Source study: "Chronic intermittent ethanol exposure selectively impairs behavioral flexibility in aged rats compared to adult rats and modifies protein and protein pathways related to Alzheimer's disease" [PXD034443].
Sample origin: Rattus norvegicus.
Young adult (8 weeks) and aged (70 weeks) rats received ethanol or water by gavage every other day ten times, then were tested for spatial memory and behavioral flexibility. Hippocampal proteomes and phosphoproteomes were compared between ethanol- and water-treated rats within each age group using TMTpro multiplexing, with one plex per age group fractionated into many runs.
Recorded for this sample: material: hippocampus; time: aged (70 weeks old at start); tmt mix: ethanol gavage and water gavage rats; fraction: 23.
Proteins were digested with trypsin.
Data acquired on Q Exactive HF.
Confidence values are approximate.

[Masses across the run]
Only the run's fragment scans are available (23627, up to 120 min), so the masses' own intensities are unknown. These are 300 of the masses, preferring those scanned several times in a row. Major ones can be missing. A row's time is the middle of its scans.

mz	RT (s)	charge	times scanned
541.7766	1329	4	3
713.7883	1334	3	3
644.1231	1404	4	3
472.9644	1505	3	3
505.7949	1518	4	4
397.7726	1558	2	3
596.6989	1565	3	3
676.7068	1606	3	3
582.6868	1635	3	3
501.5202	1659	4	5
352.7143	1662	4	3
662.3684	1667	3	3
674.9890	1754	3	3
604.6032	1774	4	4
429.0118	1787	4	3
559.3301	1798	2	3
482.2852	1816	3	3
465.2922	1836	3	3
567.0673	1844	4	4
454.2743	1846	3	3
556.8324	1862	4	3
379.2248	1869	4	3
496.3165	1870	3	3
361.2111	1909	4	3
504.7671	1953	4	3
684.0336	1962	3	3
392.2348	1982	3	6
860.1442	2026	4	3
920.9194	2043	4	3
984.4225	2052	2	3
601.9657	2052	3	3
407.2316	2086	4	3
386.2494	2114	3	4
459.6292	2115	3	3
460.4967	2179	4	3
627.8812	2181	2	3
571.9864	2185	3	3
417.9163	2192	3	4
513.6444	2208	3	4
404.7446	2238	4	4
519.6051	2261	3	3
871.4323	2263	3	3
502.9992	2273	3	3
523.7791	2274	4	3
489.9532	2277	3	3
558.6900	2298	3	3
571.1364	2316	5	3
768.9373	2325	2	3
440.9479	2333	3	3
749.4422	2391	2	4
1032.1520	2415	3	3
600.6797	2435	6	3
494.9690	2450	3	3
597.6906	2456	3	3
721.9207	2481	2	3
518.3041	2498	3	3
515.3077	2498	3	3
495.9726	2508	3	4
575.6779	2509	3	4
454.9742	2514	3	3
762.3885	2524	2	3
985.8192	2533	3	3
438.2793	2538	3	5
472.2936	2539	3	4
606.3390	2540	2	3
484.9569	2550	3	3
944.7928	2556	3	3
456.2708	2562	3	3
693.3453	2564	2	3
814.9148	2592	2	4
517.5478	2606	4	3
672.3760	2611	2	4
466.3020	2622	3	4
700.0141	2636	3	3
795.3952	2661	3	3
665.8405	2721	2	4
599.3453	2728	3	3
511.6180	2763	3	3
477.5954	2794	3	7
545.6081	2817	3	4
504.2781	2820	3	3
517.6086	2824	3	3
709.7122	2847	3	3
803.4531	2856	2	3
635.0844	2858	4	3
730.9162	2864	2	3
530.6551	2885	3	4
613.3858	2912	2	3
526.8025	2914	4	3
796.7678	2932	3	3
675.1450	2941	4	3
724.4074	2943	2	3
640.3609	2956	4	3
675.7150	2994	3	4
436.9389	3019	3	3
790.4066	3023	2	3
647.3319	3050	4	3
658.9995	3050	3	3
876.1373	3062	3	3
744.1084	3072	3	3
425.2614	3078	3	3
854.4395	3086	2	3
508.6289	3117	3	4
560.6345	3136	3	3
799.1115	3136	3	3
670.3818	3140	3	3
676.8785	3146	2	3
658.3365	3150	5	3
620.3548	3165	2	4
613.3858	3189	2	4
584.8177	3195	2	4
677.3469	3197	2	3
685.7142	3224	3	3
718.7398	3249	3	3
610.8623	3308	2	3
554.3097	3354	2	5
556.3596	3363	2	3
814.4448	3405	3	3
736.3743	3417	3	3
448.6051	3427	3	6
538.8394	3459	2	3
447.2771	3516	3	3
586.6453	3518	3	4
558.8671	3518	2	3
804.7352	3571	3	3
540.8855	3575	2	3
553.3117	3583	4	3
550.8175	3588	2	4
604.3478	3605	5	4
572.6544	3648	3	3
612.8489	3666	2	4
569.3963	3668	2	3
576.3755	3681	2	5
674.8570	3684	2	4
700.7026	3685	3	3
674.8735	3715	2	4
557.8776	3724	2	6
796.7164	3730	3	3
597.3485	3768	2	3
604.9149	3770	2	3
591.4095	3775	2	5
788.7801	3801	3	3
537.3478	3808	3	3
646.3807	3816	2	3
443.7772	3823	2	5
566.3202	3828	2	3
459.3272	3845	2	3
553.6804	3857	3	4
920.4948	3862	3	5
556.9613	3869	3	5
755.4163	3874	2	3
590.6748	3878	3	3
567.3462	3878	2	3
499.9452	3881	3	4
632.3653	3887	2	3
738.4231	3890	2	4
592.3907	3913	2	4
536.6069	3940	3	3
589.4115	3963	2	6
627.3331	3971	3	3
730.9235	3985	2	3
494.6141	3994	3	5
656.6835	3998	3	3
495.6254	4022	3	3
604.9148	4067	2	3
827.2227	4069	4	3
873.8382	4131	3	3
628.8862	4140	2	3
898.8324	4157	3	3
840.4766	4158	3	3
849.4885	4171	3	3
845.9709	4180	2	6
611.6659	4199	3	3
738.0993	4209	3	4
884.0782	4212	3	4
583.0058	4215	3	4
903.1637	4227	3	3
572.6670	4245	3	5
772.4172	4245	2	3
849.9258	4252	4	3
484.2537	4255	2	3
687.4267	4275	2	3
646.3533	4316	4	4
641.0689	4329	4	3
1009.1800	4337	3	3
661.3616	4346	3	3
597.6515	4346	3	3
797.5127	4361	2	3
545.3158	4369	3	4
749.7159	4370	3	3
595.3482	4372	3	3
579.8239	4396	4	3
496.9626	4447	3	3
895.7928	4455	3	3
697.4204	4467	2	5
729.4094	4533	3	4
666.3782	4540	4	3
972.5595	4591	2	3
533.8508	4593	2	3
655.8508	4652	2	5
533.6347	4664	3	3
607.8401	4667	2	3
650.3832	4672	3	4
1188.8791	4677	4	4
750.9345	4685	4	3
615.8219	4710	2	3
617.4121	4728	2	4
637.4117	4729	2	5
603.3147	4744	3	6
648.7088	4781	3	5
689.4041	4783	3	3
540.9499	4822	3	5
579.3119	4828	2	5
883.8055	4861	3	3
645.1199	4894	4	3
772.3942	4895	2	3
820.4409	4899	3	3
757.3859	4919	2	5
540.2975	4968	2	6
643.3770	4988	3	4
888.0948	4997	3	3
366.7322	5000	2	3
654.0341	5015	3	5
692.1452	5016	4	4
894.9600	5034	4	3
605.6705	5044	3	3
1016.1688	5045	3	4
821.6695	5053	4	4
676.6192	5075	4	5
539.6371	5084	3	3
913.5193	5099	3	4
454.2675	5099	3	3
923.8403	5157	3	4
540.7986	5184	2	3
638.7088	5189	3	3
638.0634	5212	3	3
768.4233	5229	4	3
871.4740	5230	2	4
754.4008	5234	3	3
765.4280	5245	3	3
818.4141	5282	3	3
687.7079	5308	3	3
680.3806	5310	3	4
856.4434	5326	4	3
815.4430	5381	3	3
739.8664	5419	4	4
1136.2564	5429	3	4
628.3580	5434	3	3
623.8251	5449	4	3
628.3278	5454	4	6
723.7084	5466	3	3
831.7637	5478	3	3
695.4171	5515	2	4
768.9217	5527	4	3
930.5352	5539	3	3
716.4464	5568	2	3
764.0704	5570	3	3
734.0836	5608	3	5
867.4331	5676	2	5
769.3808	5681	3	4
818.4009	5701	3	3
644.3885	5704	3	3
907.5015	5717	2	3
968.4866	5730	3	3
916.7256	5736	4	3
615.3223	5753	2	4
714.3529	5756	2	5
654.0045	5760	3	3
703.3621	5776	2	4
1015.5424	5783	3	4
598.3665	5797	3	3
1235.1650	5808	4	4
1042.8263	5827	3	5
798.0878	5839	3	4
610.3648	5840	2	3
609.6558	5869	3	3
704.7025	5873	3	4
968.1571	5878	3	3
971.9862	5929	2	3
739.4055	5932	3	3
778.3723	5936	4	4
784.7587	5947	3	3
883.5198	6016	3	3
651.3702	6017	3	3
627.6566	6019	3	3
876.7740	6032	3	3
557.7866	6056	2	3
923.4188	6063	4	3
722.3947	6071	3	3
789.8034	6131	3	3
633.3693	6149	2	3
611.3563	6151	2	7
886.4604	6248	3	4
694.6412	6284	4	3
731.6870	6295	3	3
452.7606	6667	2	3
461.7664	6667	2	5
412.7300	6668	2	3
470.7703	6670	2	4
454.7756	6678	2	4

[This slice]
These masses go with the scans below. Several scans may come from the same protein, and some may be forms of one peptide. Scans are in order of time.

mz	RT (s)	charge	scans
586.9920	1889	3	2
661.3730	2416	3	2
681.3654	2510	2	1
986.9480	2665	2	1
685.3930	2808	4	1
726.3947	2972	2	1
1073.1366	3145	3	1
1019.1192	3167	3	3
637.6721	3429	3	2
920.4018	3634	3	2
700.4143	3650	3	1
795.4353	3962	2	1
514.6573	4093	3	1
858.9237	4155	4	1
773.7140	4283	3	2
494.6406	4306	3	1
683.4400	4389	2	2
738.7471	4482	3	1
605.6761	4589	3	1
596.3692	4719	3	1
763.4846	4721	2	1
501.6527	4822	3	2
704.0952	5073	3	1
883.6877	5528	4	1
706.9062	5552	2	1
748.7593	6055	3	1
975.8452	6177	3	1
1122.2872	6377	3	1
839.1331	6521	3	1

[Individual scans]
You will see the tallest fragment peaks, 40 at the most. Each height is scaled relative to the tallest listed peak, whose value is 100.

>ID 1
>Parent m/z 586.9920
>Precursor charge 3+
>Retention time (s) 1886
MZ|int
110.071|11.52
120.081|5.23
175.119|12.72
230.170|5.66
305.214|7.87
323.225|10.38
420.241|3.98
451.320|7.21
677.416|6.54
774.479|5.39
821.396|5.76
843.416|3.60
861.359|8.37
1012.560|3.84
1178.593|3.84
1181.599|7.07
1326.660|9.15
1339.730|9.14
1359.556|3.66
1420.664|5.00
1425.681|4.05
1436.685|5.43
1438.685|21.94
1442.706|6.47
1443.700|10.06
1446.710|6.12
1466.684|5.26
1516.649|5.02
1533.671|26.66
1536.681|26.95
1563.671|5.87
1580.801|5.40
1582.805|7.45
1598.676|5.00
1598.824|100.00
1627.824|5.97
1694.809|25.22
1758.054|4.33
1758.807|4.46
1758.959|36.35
Ranked matches:
* (+304.21)-DSEQGFPSRK(+304.21) | highly likely
Protein: Protein piccolo (Pclo, Q9JKS6)
Ion assignments: y1 at 451.320 | y9 at 1339.730 | b1 at 420.241 | b5 at 821.396 | y3-NH3 at 677.416 | y4-NH3 at 774.479 | p at 1758.959 | immonium F at 120.081 | intact tag at 305.214

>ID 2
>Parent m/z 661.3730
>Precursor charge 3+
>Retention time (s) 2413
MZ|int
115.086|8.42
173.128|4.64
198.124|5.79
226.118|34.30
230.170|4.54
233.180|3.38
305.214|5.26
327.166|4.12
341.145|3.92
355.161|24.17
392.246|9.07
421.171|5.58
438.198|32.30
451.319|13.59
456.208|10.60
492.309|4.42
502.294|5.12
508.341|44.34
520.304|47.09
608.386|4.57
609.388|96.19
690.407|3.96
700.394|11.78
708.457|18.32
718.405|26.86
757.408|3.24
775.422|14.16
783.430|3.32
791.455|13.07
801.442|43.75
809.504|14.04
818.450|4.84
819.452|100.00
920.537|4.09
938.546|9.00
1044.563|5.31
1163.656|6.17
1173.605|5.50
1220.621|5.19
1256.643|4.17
Ranked matches:
* (+304.21)-SQPTTPQETVTGK(+304.21) | almost certain
Protein: Protein piccolo (Pclo, Q9JKS6)
Ion assignments: y1 at 451.319 | y2 at 508.341 | y3 at 609.388 | y4 at 708.457 | y5 at 809.504 | y6 at 938.546 | y8 at 1163.656 | b1 at 392.246 | b2 at 520.304 | b4 at 718.405 | b5 at 819.452 | b7 at 1044.563 | b8 at 1173.605 | y6-H2O at 920.537 | b2-H2O at 502.294 | b4-H2O at 700.394 | b5-H2O at 801.442 | b9-H2O at 1256.643 | a2 at 492.309 | a4 at 690.407 | a5 at 791.455 | int QP-CO at 198.124 | int QP at 226.118 | int QPT at 327.166 | int PQE at 355.161 | int TPQE at 456.208 | intact tag at 305.214

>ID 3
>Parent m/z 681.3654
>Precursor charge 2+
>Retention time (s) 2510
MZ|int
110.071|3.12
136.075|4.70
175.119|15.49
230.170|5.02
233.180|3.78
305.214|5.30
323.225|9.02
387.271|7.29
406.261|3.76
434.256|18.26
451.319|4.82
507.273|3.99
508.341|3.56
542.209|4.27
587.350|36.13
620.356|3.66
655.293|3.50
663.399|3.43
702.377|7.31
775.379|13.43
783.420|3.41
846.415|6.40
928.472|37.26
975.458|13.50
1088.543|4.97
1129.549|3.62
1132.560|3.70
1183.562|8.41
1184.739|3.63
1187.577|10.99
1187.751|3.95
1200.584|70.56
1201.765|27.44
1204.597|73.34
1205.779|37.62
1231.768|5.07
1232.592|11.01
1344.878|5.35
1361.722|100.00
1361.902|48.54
Ranked matches:
* (+304.21)-EPEDAELVR | almost certain
Protein: A-kinase anchor protein 7 isoforms delta and gamma (Akap7, Q6JP77)
Ion assignments: y1 at 175.119 | y3 at 387.271 | y5 at 587.350 | y6 at 702.377 | y8 at 928.472 | b1 at 434.256 | b4 at 775.379 | b5 at 846.415 | b6 at 975.458 | b7 at 1088.543 | a1 at 406.261 | p at 1361.722 | int PEDAE at 542.209 | int PEDAEL at 655.293 | intact tag at 305.214

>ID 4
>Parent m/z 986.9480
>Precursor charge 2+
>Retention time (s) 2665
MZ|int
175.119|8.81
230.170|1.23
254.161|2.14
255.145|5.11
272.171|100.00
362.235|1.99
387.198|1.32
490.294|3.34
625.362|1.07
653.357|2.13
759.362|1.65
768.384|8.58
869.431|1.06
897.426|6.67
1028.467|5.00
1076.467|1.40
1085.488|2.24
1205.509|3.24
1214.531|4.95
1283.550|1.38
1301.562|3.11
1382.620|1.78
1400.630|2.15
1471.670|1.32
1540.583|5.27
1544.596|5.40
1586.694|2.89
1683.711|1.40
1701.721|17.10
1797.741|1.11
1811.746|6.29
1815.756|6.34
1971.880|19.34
Ranked matches:
* (+304.21)-GQYDEMGESVADDPR | almost certain
Protein: Protein piccolo (Pclo, Q9JKS6)
Ion assignments: y1 at 175.119 | y2 at 272.171 | y3 at 387.198 | y7 at 759.362 | y10 at 1076.467 | y11 at 1205.509 | b1 at 362.235 | b2 at 490.294 | b3 at 653.357 | b4 at 768.384 | b5 at 897.426 | b6 at 1028.467 | b7 at 1085.488 | b8 at 1214.531 | b9 at 1301.562 | b10 at 1400.630 | b11 at 1471.670 | b12 at 1586.694 | b13 at 1701.721 | y2-H2O at 254.161 | y2-NH3 at 255.145 | b9-H2O at 1283.550 | b10-H2O at 1382.620 | b13-H2O at 1683.711 | a3 at 625.362 | a5 at 869.431

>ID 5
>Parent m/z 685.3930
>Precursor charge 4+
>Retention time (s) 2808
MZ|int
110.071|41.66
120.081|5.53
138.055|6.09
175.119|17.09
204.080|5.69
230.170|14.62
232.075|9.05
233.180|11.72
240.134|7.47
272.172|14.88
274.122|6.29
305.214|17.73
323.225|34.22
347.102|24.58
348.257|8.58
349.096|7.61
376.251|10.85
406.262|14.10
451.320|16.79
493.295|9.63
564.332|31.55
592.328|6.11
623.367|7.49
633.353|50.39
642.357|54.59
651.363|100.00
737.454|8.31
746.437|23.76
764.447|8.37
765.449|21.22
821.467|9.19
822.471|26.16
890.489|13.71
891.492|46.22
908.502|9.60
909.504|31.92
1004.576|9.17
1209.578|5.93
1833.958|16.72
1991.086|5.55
Ranked matches:
* (+304.21)-AAAAENLESK(+304.21)PEQAPTAK(+304.21) | about even
Protein: Protein piccolo (Pclo, Q9JKS6), if the peptide is right
Ion assignments: y1 at 451.320 | b1 at 376.251 | y8-H2O^2 at 564.332 | a1 at 348.257 | intact tag at 305.214

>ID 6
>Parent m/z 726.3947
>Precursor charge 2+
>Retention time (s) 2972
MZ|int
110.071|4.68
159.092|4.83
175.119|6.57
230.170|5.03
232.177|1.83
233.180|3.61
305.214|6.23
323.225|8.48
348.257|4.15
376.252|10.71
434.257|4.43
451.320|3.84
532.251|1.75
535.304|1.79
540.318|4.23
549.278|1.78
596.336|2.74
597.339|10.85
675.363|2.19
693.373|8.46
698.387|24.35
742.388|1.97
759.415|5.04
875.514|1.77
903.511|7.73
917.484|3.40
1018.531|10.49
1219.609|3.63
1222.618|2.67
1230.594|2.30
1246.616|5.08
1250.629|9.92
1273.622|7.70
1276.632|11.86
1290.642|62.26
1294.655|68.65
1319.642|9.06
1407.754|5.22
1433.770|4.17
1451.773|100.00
Ranked matches:
* (+304.21)-ETGTPIWTSR | highly likely
Protein: Seizure 6-like protein (Sez6l, D4AD89)
Ion assignments: y1 at 175.119 | y4 at 549.278 | y6 at 759.415 | y8 at 917.484 | y9 at 1018.531 | b1 at 434.257 | b2 at 535.304 | b4 at 693.373 | b6 at 903.511 | y4-NH3 at 532.251 | y6-NH3 at 742.388 | b4-H2O at 675.363 | a6 at 875.514 | p at 1451.773 | immonium W at 159.092 | intact tag at 305.214

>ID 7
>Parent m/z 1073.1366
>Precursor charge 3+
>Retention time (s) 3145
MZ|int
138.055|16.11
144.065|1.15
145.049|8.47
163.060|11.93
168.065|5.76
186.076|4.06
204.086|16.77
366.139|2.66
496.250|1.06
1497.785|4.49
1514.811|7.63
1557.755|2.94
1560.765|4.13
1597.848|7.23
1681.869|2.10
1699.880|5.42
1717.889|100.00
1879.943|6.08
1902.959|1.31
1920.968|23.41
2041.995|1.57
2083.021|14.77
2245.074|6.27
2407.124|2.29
Ranked matches: no confident match

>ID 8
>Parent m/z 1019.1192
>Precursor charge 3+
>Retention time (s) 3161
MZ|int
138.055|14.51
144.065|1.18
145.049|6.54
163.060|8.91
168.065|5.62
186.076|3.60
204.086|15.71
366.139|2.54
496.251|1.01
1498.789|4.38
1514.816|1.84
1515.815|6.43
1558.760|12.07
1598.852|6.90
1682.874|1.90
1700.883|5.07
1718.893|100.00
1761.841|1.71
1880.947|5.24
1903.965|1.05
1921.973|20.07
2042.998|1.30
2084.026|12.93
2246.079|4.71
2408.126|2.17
Ranked matches: none found

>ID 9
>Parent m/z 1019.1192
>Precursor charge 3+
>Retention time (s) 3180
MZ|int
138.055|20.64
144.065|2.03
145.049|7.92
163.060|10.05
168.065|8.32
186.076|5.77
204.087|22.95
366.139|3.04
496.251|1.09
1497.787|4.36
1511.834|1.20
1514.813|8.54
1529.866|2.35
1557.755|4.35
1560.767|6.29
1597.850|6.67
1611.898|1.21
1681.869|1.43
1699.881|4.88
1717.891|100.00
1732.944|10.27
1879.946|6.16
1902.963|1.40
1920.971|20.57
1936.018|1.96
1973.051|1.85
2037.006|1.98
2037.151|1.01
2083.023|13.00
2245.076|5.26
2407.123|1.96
Ranked matches: unknown

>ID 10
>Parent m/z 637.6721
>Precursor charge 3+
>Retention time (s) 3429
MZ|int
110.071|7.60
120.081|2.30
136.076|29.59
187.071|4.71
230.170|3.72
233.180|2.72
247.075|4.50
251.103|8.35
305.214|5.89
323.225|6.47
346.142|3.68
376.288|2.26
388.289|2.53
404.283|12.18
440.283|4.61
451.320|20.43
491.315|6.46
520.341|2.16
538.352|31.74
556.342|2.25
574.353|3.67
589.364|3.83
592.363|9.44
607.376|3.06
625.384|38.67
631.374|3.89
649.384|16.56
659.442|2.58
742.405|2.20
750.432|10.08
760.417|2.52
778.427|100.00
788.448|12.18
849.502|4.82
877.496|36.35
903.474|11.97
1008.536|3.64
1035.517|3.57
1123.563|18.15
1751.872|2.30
Ranked matches:
* (+304.21)-VSTGEVMDYSSK(+304.21) | almost certain
Protein: Protein piccolo (Pclo, Q9JKS6)
Ion assignments: y1 at 451.320 | y2 at 538.352 | y3 at 625.384 | y4 at 788.448 | y5 at 903.474 | b1 at 404.283 | b2 at 491.315 | b3 at 592.363 | b4 at 649.384 | b5 at 778.427 | b6 at 877.496 | b7 at 1008.536 | b8 at 1123.563 | y2-H2O at 520.341 | y3-H2O at 607.376 | b3-H2O at 574.353 | b4-H2O at 631.374 | b5-H2O at 760.417 | a1 at 376.288 | a5 at 750.432 | a6 at 849.502 | int GE at 187.071 | int MD at 247.075 | int YS at 251.103 | int VMD at 346.142 | immonium Y at 136.076 | intact tag at 305.214

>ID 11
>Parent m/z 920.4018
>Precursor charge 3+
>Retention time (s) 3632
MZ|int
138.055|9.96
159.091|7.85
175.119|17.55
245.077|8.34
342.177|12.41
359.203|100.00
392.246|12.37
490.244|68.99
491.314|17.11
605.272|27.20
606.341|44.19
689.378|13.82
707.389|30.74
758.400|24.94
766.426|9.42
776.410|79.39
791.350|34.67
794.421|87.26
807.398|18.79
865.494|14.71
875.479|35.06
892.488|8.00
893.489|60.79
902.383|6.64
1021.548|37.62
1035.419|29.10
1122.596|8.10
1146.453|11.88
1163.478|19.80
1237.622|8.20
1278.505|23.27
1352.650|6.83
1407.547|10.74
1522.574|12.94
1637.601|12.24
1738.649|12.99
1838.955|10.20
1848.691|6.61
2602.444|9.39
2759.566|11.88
Ranked matches:
* (+304.21)-SVDTSVQTDDEDQDEWDMPSR | almost certain
Protein: Protein piccolo (Pclo, Q9JKS6)
Ion assignments: y1 at 175.119 | y3 at 359.203 | y4 at 490.244 | y5 at 605.272 | y6 at 791.350 | y8 at 1035.419 | y9 at 1163.478 | y10 at 1278.505 | y11 at 1407.547 | y12 at 1522.574 | y13 at 1637.601 | y14 at 1738.649 | b1 at 392.246 | b2 at 491.314 | b3 at 606.341 | b4 at 707.389 | b5 at 794.421 | b6 at 893.489 | b7 at 1021.548 | b8 at 1122.596 | b9 at 1237.622 | b10 at 1352.650 | y3-NH3 at 342.177 | y7-H2O at 902.383 | y9-NH3 at 1146.453 | y15-H2O at 1848.691 | b4-H2O at 689.378 | b5-H2O at 776.410 | b6-H2O at 875.479 | a5 at 766.426 | a6 at 865.494 | int DE at 245.077 | immonium W at 159.091

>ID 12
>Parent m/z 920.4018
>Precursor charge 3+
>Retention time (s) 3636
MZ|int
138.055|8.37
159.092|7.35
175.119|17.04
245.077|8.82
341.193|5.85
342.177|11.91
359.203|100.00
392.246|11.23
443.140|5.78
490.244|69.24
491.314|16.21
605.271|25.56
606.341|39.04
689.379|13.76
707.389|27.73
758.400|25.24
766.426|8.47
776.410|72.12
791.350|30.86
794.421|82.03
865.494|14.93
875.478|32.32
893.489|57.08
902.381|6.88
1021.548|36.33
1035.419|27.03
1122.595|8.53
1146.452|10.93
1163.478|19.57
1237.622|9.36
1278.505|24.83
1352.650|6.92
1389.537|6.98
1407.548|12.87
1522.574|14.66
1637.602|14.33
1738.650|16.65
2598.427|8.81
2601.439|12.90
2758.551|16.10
The same precursor as scan 11 and at about the same time. Shared peaks include that scan's y6, y8, y9, y10, y11, y12, y13 and y14.
Ranked matches:
* (+304.21)-SVDTSVQTDDEDQDEWDMPSR | almost certain
Protein: Protein piccolo (Pclo, Q9JKS6)
Ion assignments: y1 at 175.119 | y3 at 359.203 | y4 at 490.244 | y5 at 605.271 | y6 at 791.350 | y8 at 1035.419 | y9 at 1163.478 | y10 at 1278.505 | y11 at 1407.548 | y12 at 1522.574 | y13 at 1637.602 | y14 at 1738.650 | b1 at 392.246 | b2 at 491.314 | b3 at 606.341 | b4 at 707.389 | b5 at 794.421 | b6 at 893.489 | b7 at 1021.548 | b8 at 1122.595 | b9 at 1237.622 | b10 at 1352.650 | y3-H2O at 341.193 | y3-NH3 at 342.177 | y7-H2O at 902.381 | y9-NH3 at 1146.452 | y11-H2O at 1389.537 | b4-H2O at 689.379 | b5-H2O at 776.410 | b6-H2O at 875.478 | a5 at 766.426 | a6 at 865.494 | int DE at 245.077 | immonium W at 159.092

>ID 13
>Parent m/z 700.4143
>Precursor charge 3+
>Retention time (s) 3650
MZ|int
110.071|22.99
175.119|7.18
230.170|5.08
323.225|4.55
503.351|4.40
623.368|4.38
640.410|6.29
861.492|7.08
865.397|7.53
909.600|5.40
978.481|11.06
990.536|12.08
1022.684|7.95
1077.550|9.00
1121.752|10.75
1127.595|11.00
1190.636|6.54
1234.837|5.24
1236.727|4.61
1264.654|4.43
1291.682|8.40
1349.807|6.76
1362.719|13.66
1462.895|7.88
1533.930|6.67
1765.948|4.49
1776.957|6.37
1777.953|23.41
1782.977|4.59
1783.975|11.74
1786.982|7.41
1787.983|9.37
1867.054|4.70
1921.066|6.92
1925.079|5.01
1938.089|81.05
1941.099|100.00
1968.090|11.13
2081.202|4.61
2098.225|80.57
Ranked matches:
* (+304.21)-K(+304.21)ATLVLNC(+57.02)VGPYR | almost certain
Protein: Saccharopine dehydrogenase-like oxidoreductase (Sccpdh, Q6AY30)
Ion assignments: y1 at 175.119 | y7 at 865.397 | y8 at 978.481 | y9 at 1077.550 | y10 at 1190.636 | y11 at 1291.682 | y12 at 1362.719 | b3 at 909.600 | b4 at 1022.684 | b5 at 1121.752 | b6 at 1234.837

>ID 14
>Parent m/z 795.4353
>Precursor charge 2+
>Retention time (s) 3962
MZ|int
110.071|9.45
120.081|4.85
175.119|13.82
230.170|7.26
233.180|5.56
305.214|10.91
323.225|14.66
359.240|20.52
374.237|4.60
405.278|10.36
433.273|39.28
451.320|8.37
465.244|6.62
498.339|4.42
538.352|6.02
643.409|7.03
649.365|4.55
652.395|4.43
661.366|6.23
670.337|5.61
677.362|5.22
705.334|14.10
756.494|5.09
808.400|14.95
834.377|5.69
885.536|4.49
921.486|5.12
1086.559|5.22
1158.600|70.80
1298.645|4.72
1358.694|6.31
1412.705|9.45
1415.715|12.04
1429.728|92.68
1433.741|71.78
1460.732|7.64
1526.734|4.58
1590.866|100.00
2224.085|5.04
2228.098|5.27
Ranked matches:
* (+304.21)-QPLLEAC(+57.02)DALR | almost certain
Protein: cysteine--tRNA ligase (Cars2, A0A8I5ZXZ9)
Ion assignments: y1 at 175.119 | y3 at 359.240 | y6 at 705.334 | y7 at 834.377 | b1 at 433.273 | b3 at 643.409 | b4 at 756.494 | b5 at 885.536 | a1 at 405.278 | intact tag at 305.214

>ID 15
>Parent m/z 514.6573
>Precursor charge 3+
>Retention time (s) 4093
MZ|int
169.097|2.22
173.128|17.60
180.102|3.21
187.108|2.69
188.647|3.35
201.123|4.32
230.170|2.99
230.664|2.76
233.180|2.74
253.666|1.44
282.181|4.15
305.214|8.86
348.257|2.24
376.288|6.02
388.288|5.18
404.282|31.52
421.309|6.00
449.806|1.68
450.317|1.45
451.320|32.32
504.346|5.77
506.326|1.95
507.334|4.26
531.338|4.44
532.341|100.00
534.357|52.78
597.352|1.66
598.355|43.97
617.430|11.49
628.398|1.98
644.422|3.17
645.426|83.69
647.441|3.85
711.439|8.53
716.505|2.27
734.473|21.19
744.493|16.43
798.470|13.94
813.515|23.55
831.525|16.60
Ranked matches:
* (+304.21)-VQLVSIM(+15.99)K(+304.21) | almost certain
Protein: Neurochondrin (Ncdn, O35095)
Ion assignments: y1 at 451.320 | y2 at 598.355 | y3 at 711.439 | y4 at 798.470 | b1 at 404.282 | b2 at 532.341 | b3 at 645.426 | b4 at 744.493 | b5 at 831.525 | y2-CH4SO at 534.357 | y3-CH4SO at 647.441 | y4-CH4SO at 734.473 | b3-NH3 at 628.398 | b5-H2O at 813.515 | a1 at 376.288 | a2 at 504.346 | a3 at 617.430 | int VS-H2O at 169.097 | int SI-CO at 173.128 | int VS at 187.108 | int SI at 201.123 | intact tag at 305.214

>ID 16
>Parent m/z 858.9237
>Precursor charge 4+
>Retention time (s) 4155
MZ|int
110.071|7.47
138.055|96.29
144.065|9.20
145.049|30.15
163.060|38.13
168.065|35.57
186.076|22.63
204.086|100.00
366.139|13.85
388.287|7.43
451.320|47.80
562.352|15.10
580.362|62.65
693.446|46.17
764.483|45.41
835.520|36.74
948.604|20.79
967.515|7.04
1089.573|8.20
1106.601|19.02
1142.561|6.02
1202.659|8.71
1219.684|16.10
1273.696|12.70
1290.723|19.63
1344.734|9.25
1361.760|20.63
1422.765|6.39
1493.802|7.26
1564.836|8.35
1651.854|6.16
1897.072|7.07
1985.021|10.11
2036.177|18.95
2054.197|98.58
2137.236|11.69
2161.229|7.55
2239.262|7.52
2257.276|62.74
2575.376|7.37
Ranked matches: unknown

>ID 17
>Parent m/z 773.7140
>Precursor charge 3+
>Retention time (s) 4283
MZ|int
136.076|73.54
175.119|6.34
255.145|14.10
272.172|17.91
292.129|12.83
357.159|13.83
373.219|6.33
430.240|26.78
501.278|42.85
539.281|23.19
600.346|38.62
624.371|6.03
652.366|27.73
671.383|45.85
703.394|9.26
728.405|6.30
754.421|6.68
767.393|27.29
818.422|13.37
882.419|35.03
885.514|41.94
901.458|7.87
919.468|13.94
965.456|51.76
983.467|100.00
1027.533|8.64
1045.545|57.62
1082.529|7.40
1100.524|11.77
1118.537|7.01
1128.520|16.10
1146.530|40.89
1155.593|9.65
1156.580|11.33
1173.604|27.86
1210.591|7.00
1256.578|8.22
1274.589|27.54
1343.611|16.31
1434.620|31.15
Ranked matches:
* (+304.21)-SM(+15.99)IDDTYQC(+57.02)LTAVAGTPR | almost certain
Protein: Neurochondrin (Ncdn, O35095)
Ion assignments: y1 at 175.119 | y2 at 272.172 | y3 at 373.219 | y4 at 430.240 | y5 at 501.278 | y6 at 600.346 | y7 at 671.383 | y9 at 885.514 | y10 at 1045.545 | y11 at 1173.604 | b2 at 539.281 | b3 at 652.366 | b4 at 767.393 | b5 at 882.419 | b6 at 983.467 | b7 at 1146.530 | b8 at 1274.589 | b9 at 1434.620 | y2-NH3 at 255.145 | y8-H2O at 754.421 | y10-H2O at 1027.533 | y11-H2O at 1155.593 | y11-NH3 at 1156.580 | b4-CH4SO at 703.394 | b5-CH4SO at 818.422 | b6-CH4SO at 919.468 | b6-H2O at 965.456 | b7-CH4SO at 1082.529 | b7-H2O at 1128.520 | b8-CH4SO at 1210.591 | b8-H2O at 1256.578 | a3 at 624.371 | a7 at 1118.537 | int YQ at 292.129 | immonium Y at 136.076

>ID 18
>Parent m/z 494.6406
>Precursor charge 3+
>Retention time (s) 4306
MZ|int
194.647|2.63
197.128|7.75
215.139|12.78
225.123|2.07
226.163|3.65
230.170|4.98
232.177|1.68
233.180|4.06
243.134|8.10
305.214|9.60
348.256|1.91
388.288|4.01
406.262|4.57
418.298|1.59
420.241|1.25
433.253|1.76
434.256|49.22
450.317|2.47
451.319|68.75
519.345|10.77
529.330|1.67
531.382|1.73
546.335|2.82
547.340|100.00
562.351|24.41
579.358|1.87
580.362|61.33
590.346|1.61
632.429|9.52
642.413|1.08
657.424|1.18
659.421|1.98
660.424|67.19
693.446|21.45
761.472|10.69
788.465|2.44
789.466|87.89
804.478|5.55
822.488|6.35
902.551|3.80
Ranked matches:
* (+304.21)-ELLELEK(+304.21) | almost certain
Protein: Protein piccolo (Pclo, Q9JKS6)
Ion assignments: y1 at 451.319 | y1^2 at 226.163 | y2 at 580.362 | y3 at 693.446 | y4 at 822.488 | b1 at 434.256 | b2 at 547.340 | b3 at 660.424 | b4 at 789.466 | b5 at 902.551 | y2-H2O at 562.351 | y4-H2O at 804.478 | b2-H2O at 529.330 | b3-H2O at 642.413 | a1 at 406.262 | a2 at 519.345 | a3 at 632.429 | a4 at 761.472 | int LE-CO at 215.139 | int LE-H2O at 225.123 | int LE at 243.134 | intact tag at 305.214

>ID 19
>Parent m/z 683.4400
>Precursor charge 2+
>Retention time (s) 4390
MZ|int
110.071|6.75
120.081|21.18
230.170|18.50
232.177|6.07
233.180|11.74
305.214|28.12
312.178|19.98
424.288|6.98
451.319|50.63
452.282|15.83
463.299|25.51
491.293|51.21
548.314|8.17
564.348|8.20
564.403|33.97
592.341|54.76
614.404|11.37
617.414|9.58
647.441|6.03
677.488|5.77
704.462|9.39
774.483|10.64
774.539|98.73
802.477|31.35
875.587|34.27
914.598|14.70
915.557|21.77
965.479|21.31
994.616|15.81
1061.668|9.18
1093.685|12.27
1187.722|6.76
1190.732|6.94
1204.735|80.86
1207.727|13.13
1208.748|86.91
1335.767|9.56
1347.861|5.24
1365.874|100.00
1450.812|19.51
Ranked matches:
* (+304.21)-FPLGPVK(+304.21) | highly likely
Protein: Protein piccolo (Pclo, Q9JKS6)
Ion assignments: y1 at 451.319 | y3 at 647.441 | y4 at 704.462 | y6 at 914.598 | b1 at 452.282 | b6 at 915.557 | a1 at 424.288 | p at 1365.874 | immonium F at 120.081 | intact tag at 305.214

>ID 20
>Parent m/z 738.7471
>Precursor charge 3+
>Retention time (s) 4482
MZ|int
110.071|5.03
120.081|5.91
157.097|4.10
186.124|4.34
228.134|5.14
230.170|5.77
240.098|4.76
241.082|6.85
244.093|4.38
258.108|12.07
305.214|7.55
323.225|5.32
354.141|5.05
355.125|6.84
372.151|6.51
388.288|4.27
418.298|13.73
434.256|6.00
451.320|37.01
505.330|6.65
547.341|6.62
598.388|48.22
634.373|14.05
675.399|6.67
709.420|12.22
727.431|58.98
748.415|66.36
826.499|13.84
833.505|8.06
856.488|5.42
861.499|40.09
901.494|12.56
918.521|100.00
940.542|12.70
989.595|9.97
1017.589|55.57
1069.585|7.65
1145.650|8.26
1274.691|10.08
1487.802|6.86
Ranked matches:
* (+304.21)-LSENLGVQENVEFK(+304.21) | almost certain
Protein: GDP-Man:Man(3)GlcNAc(2)-PP-Dol alpha-1,2-mannosyltransferase (Alg11, A6IW88)
Ion assignments: y1 at 451.320 | y2 at 598.388 | y3 at 727.431 | y4 at 826.499 | y5 at 940.542 | y6 at 1069.585 | b1 at 418.298 | b2 at 505.330 | b3 at 634.373 | b4 at 748.415 | b5 at 861.499 | b6 at 918.521 | b7 at 1017.589 | b8 at 1145.650 | b9 at 1274.691 | b11 at 1487.802 | y3-H2O at 709.420 | b6-NH3 at 901.494 | a5 at 833.505 | a7 at 989.595 | int GV at 157.097 | int NL at 228.134 | int QE-H2O at 240.098 | int EN at 244.093 | int QE at 258.108 | int QEN-H2O at 354.141 | int QEN at 372.151 | immonium F at 120.081 | intact tag at 305.214

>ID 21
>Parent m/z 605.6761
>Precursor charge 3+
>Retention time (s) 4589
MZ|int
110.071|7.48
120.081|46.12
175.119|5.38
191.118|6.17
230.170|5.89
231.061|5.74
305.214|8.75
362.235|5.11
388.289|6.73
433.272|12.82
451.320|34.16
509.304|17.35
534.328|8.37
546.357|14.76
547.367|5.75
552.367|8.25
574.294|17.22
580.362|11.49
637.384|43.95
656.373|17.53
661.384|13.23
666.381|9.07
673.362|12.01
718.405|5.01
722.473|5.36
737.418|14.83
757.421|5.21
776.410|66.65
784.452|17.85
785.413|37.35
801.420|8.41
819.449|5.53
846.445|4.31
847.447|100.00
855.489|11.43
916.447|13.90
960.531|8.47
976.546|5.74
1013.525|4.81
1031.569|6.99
Ranked matches:
* (+304.21)-GALDDAIAFGEK(+304.21) | almost certain
Protein: Inactive tyrosine-protein kinase PEAK1 (Peak1, D4A563)
Ion assignments: y1 at 451.320 | y2 at 580.362 | y3 at 637.384 | y4 at 784.452 | y5 at 855.489 | b1 at 362.235 | b2 at 433.272 | b3 at 546.357 | b4 at 661.384 | b5 at 776.410 | b6 at 847.447 | b7 at 960.531 | b8 at 1031.569 | a6 at 819.449 | int DD at 231.061 | immonium F at 120.081 | intact tag at 305.214

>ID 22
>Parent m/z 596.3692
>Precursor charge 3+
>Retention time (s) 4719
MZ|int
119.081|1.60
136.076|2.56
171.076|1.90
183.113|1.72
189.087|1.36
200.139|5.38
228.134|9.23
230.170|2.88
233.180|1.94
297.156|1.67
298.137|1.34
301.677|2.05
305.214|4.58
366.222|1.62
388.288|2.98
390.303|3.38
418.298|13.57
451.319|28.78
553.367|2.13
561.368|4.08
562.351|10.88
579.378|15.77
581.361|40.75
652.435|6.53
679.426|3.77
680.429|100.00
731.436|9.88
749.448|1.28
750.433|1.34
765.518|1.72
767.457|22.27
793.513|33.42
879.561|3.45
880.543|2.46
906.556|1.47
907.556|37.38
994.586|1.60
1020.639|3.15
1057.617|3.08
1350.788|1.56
Ranked matches:
* (+304.21)-LYVINISTQK(+304.21) | almost certain
Protein: Protein piccolo (Pclo, Q9JKS6)
Ion assignments: y1 at 451.319 | y2 at 579.378 | y4 at 767.457 | y5 at 880.543 | y6 at 994.586 | b1 at 418.298 | b2 at 581.361 | b3 at 680.429 | b4 at 793.513 | b5 at 907.556 | b6 at 1020.639 | y2-H2O at 561.368 | y2-NH3 at 562.351 | y4-H2O at 749.448 | y4-NH3 at 750.433 | a1 at 390.303 | a2 at 553.367 | a3 at 652.435 | a4 at 765.518 | a5 at 879.561 | int ST-H2O at 171.076 | int ST at 189.087 | int IN-CO at 200.139 | int IN at 228.134 | immonium Y at 136.076 | intact tag at 305.214

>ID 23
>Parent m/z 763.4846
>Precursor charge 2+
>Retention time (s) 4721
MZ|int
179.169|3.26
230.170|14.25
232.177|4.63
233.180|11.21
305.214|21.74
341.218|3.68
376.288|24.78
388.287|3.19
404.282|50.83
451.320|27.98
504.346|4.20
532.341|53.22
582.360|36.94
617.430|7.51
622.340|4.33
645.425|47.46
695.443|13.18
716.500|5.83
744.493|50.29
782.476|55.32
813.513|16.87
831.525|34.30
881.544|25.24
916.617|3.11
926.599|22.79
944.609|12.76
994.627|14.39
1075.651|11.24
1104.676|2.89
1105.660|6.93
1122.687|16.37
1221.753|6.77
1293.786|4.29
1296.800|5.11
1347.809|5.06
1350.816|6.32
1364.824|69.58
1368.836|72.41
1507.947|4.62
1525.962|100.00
Against scan 15, the neutral mass is about 16.00 Da lighter. Shared peaks include that scan's b1, b2, b3, b4, b5 and y1. Moved by the same mass: that scan's y2 to 582.360, y3 to 695.443, y4 to 782.476.
Ranked matches:
* (+304.21)-VQLVSIMK(+304.21) | almost certain
Protein: Neurochondrin (Ncdn, O35095)
Ion assignments: y1 at 451.320 | y2 at 582.360 | y3 at 695.443 | y4 at 782.476 | y5 at 881.544 | y6 at 994.627 | y7 at 1122.687 | b1 at 404.282 | b2 at 532.341 | b3 at 645.425 | b4 at 744.493 | b5 at 831.525 | b6 at 944.609 | b7 at 1075.651 | y7-H2O at 1104.676 | y7-NH3 at 1105.660 | b5-H2O at 813.513 | b6-H2O at 926.599 | a1 at 376.288 | a2 at 504.346 | a3 at 617.430 | a4 at 716.500 | a6 at 916.617 | p at 1525.962 | int QLV at 341.218 | intact tag at 305.214

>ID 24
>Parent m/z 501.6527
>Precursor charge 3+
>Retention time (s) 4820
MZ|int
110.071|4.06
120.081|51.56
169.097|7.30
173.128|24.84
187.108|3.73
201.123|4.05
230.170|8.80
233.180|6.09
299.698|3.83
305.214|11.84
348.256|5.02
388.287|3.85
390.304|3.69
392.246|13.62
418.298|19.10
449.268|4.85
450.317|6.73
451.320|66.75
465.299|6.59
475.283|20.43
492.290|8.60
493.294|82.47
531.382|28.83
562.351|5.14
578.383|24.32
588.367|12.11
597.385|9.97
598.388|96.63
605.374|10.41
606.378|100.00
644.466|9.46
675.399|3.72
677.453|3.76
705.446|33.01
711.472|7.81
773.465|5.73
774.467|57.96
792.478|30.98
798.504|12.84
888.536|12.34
Ranked matches:
* (+304.21)-STIVSIFK(+304.21) | almost certain
Protein: Protein disulfide-isomerase TMX3 (Tmx3, M0R402)
Ion assignments: y1 at 451.320 | y2 at 598.388 | y2^2 at 299.698 | y3 at 711.472 | y4 at 798.504 | b1 at 392.246 | b2 at 493.294 | b3 at 606.378 | b4 at 705.446 | b5 at 792.478 | b2-H2O at 475.283 | b3-H2O at 588.367 | b5-H2O at 774.467 | a2 at 465.299 | a3 at 578.383 | a4 at 677.453 | int VS-H2O at 169.097 | int SI-CO at 173.128 | int VS at 187.108 | int SI at 201.123 | immonium F at 120.081 | intact tag at 305.214

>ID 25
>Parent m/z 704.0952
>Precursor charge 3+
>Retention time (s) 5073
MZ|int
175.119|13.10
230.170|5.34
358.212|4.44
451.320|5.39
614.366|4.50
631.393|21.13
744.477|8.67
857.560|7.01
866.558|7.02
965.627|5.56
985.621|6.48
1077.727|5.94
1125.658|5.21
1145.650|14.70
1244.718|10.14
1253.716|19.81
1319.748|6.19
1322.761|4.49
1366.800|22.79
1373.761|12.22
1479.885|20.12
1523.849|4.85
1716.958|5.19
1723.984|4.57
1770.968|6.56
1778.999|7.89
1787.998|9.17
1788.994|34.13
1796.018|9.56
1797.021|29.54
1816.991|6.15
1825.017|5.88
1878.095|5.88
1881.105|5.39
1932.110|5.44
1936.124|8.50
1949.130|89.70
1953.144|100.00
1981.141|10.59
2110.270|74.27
Ranked matches:
* (+304.21)-K(+304.21)EVC(+57.02)QLLPFLVR | almost certain
Protein: Neurochondrin (Ncdn, O35095)
Ion assignments: y1 at 175.119 | y5 at 631.393 | y6 at 744.477 | y7 at 857.560 | y8 at 985.621 | y9 at 1145.650 | y10 at 1244.718 | y11 at 1373.761 | b2 at 866.558 | b3 at 965.627 | b4 at 1125.658 | b5 at 1253.716 | b6 at 1366.800 | b7 at 1479.885 | y5-NH3 at 614.366 | p at 2110.270 | int LPF at 358.212

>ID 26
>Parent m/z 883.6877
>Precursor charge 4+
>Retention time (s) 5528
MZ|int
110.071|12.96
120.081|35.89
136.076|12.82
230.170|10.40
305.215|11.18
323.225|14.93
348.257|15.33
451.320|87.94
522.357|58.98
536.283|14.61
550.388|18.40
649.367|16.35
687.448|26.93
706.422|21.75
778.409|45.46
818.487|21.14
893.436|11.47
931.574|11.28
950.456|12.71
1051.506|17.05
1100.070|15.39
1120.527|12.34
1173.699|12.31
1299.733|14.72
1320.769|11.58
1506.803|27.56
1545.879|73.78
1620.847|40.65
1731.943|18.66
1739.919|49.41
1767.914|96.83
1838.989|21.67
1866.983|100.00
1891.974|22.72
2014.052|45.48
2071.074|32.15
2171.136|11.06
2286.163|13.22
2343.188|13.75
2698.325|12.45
Ranked matches:
* (+304.21)-AC(+57.02)IEN(+0.98)GTSC(+57.02)IDIC(+57.02)GEPQFLELMHVK(+304.21) isolated at M+1 | highly likely
Protein: Saccharopine dehydrogenase-like oxidoreductase (Sccpdh, Q6AY30)
Ion assignments: y1 at 451.320 | y2 at 550.388 | y3 at 687.448 | y4 at 818.487 | y5 at 931.574 | y7 at 1173.699 | y8 at 1320.769 | y10 at 1545.879 | y12 at 1731.943 | y13 at 1891.974 | b2 at 536.283 | b3 at 649.367 | b4 at 778.409 | b5 at 893.436 | b6 at 950.456 | b7 at 1051.506 | b8-H2O at 1120.527 | a1 at 348.257 | immonium H at 110.071 | immonium F at 120.081 | intact tag at 305.215

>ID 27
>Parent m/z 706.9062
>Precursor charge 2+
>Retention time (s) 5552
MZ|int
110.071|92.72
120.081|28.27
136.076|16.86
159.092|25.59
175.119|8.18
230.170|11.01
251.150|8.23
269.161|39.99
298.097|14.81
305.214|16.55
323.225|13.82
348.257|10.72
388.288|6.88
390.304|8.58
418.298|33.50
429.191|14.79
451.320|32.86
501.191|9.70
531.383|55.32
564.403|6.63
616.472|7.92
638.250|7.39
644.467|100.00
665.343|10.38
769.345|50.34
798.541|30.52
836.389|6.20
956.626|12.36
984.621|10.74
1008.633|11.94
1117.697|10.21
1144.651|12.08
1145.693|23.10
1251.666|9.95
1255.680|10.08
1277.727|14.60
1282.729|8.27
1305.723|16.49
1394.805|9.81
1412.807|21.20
Ranked matches:
* (+304.21)-LLLPGWC(+57.02)HL | almost certain
Protein: Neurochondrin (Ncdn, O35095)
Ion assignments: y2 at 269.161 | y3 at 429.191 | y6 at 769.345 | b1 at 418.298 | b2 at 531.383 | b3 at 644.467 | b5 at 798.541 | b6 at 984.621 | b7 at 1144.651 | y2-H2O at 251.150 | a1 at 390.304 | a3 at 616.472 | a6 at 956.626 | p at 1412.807 | int C(+57.02)H at 298.097 | int PGWC(+57.02) at 501.191 | int PGWC(+57.02)H at 638.250 | immonium H at 110.071 | immonium W at 159.092 | intact tag at 305.214

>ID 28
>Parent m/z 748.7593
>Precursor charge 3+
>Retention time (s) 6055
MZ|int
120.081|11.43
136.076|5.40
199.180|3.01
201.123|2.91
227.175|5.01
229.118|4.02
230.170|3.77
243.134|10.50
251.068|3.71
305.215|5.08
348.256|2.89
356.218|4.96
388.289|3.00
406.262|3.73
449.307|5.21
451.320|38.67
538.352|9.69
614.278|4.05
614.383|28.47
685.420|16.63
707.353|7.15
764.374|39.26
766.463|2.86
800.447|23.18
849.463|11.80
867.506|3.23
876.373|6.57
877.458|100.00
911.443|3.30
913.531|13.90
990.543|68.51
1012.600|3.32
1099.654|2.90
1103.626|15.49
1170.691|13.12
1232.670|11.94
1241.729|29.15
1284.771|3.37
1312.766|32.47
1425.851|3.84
Ranked matches:
* (+304.21)-ETGDGIILEVLDAYK(+304.21) | almost certain
Protein: Protein piccolo (Pclo, Q9JKS6)
Ion assignments: y1 at 451.320 | y2 at 614.383 | y3 at 685.420 | y4 at 800.447 | y5 at 913.531 | y6 at 1012.600 | b4 at 707.353 | b5 at 764.374 | b6 at 877.458 | b7 at 990.543 | b8 at 1103.626 | b9 at 1232.670 | a1 at 406.262 | a6 at 849.463 | int II-CO at 199.180 | int EV-CO at 201.123 | int II at 227.175 | int EV at 229.118 | int LE at 243.134 | int ILE at 356.218 | immonium Y at 136.076 | intact tag at 305.215

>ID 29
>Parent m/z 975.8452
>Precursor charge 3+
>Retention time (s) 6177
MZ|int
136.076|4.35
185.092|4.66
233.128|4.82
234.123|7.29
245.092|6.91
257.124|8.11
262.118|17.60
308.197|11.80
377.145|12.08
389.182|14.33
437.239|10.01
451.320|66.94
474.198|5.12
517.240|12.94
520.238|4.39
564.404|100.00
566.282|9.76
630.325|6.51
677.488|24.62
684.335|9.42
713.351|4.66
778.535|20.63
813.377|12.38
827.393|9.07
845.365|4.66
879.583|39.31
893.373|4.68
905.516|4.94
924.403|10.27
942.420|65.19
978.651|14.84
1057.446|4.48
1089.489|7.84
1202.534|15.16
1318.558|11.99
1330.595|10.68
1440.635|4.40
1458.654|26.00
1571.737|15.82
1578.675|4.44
Ranked matches:
* NFDPPIEEFNDPYQQLVTTLIK(+304.21) | almost certain
Protein: Prenylcysteine oxidase 1 (Pcyox1, Q99ML5)
Ion assignments: y1 at 451.320 | y2 at 564.404 | y3 at 677.488 | y4 at 778.535 | y5 at 879.583 | y6 at 978.651 | b2 at 262.118 | b3 at 377.145 | b4 at 474.198 | b6 at 684.335 | b7 at 813.377 | b8 at 942.420 | b9 at 1089.489 | b11 at 1318.558 | b13 at 1578.675 | b2-NH3 at 245.092 | b8-H2O at 924.403 | a2 at 234.123 | int QQ at 257.124 | int PPI at 308.197 | int PYQ at 389.182 | int PPIE at 437.239 | int PYQQ at 517.240 | int PPIEE at 566.282 | int PYQQL at 630.325 | int PPIEEF at 713.351 | immonium Y at 136.076

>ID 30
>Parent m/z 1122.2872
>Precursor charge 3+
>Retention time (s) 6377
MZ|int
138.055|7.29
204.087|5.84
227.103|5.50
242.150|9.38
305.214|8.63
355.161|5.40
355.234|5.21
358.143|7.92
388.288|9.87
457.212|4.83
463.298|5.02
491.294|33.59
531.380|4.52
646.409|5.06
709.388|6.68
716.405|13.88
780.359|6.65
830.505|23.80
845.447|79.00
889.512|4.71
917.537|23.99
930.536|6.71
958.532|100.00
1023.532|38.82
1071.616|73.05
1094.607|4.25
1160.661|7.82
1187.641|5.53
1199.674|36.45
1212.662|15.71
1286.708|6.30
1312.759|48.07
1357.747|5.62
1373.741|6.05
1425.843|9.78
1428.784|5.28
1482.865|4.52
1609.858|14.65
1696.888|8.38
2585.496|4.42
Ranked matches:
* (+304.21)-WPQELLQLLGSVSPNSVK(+304.21)PEMVAAY | almost certain
Protein: Neurochondrin (Ncdn, O35095)
Ion assignments: y7 at 780.359 | y8 at 1212.662 | y12 at 1609.858 | y13 at 1696.888 | b1 at 491.294 | b3 at 716.405 | b4 at 845.447 | b5 at 958.532 | b6 at 1071.616 | b7 at 1199.674 | b8 at 1312.759 | b9 at 1425.843 | b10 at 1482.865 | b18 at 2585.496 | y24-H2O^2 at 1428.784 | a1 at 463.298 | a5 at 930.536 | int PE at 227.103 | int LQ at 242.150 | int PQE at 355.161 | int LLQ at 355.234 | int PEM at 358.143 | int PEMV at 457.212 | int PQELLQ at 709.388 | int PNSVK(+304.21) at 830.505 | intact tag at 305.214

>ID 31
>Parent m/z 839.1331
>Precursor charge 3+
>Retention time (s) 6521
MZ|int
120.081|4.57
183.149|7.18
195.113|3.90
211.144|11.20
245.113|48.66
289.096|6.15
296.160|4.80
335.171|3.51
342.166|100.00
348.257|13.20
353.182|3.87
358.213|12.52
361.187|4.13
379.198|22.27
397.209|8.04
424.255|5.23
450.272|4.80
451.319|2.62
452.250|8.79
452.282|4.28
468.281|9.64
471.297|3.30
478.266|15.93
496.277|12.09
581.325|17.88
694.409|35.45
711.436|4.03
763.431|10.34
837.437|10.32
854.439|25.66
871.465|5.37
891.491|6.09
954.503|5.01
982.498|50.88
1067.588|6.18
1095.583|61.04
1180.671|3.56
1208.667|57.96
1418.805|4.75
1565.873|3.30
Ranked matches:
* (+304.21)-FELC(+57.02)QLLPLFLPPTTVPPE | almost certain
Protein: Neurochondrin (Ncdn, O35095)
Ion assignments: y2 at 245.113 | y3 at 342.166 | y8 at 837.437 | b1 at 452.282 | b2 at 581.325 | b3 at 694.409 | b4 at 854.439 | b5 at 982.498 | b6 at 1095.583 | b7 at 1208.667 | b9 at 1418.805 | b10 at 1565.873 | a5 at 954.503 | a6 at 1067.588 | a7 at 1180.671 | int LP-CO at 183.149 | int PP at 195.113 | int LP at 211.144 | int C(+57.02)Q at 289.096 | int PPT at 296.160 | int PLF at 358.213 | int PPTT at 397.209 | int LPLF at 471.297 | int PPTTV at 496.277 | immonium F at 120.081

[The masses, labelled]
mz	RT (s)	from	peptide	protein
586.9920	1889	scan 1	(+304.21)-DSEQGFPSRK(+304.21)	Pclo
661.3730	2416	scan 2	(+304.21)-SQPTTPQETVTGK(+304.21)	Pclo
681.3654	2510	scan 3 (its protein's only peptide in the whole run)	(+304.21)-EPEDAELVR	Akap7 (rests on one peptide)
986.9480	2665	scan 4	(+304.21)-GQYDEMGESVADDPR	Pclo
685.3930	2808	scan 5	(+304.21)-AAAAENLESK(+304.21)PEQAPTAK(+304.21) (uncertain)	Pclo, if the peptide is right
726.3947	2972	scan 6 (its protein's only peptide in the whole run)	(+304.21)-ETGTPIWTSR	Sez6l (rests on one peptide)
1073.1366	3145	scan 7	unknown	-
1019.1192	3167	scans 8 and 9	unknown	-
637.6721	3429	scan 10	(+304.21)-VSTGEVMDYSSK(+304.21)	Pclo
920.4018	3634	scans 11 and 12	(+304.21)-SVDTSVQTDDEDQDEWDMPSR	Pclo
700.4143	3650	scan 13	(+304.21)-K(+304.21)ATLVLNC(+57.02)VGPYR	Sccpdh
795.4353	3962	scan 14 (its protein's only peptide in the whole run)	(+304.21)-QPLLEAC(+57.02)DALR	Cars2 (rests on one peptide)
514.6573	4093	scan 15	(+304.21)-VQLVSIM(+15.99)K(+304.21)	Ncdn
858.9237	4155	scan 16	unknown	-
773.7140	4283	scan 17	(+304.21)-SM(+15.99)IDDTYQC(+57.02)LTAVAGTPR	Ncdn
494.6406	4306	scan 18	(+304.21)-ELLELEK(+304.21)	Pclo
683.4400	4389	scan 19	(+304.21)-FPLGPVK(+304.21)	Pclo
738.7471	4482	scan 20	(+304.21)-LSENLGVQENVEFK(+304.21)	Alg11
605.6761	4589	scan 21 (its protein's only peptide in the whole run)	(+304.21)-GALDDAIAFGEK(+304.21)	Peak1 (rests on one peptide)
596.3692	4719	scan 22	(+304.21)-LYVINISTQK(+304.21)	Pclo
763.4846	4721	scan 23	(+304.21)-VQLVSIMK(+304.21)	Ncdn
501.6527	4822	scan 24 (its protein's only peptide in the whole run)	(+304.21)-STIVSIFK(+304.21)	Tmx3 (rests on one peptide)
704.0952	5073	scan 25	(+304.21)-K(+304.21)EVC(+57.02)QLLPFLVR	Ncdn
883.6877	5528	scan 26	(+304.21)-AC(+57.02)IEN(+0.98)GTSC(+57.02)IDIC(+57.02)GEPQFLELMHVK(+304.21) isolated at M+1	Sccpdh
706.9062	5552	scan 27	(+304.21)-LLLPGWC(+57.02)HL	Ncdn
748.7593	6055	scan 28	(+304.21)-ETGDGIILEVLDAYK(+304.21)	Pclo
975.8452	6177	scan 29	NFDPPIEEFNDPYQQLVTTLIK(+304.21)	Pcyox1
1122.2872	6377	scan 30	(+304.21)-WPQELLQLLGSVSPNSVK(+304.21)PEMVAAY	Ncdn
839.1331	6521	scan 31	(+304.21)-FELC(+57.02)QLLPLFLPPTTVPPE	Ncdn

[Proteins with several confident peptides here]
- Scans 1, 2, 4, 10, 11, 12, 18, 19, 22 and 28: 9 peptides of Protein piccolo (Pclo, Q9JKS6). These scans cover residues 339-345, 869-881, 1429-1438, 2252-2266, 2975-2986, 3164-3170, 3366-3380, 3412-3432 and 4996-5005 of its 5085 residues. Scan 5 may belong here too.
- Scans 13 and 26: 2 peptides of Saccharopine dehydrogenase-like oxidoreductase (Sccpdh, Q6AY30). These scans cover residues 91-103 and 112-136 of its 429 residues.
- Scans 15, 17, 23, 25, 27, 30 and 31: 6 peptides of Neurochondrin (Ncdn, O35095). These scans cover residues 150-167, 238-256, 362-369, 412-423, 463-471 and 663-687 of its 729 residues.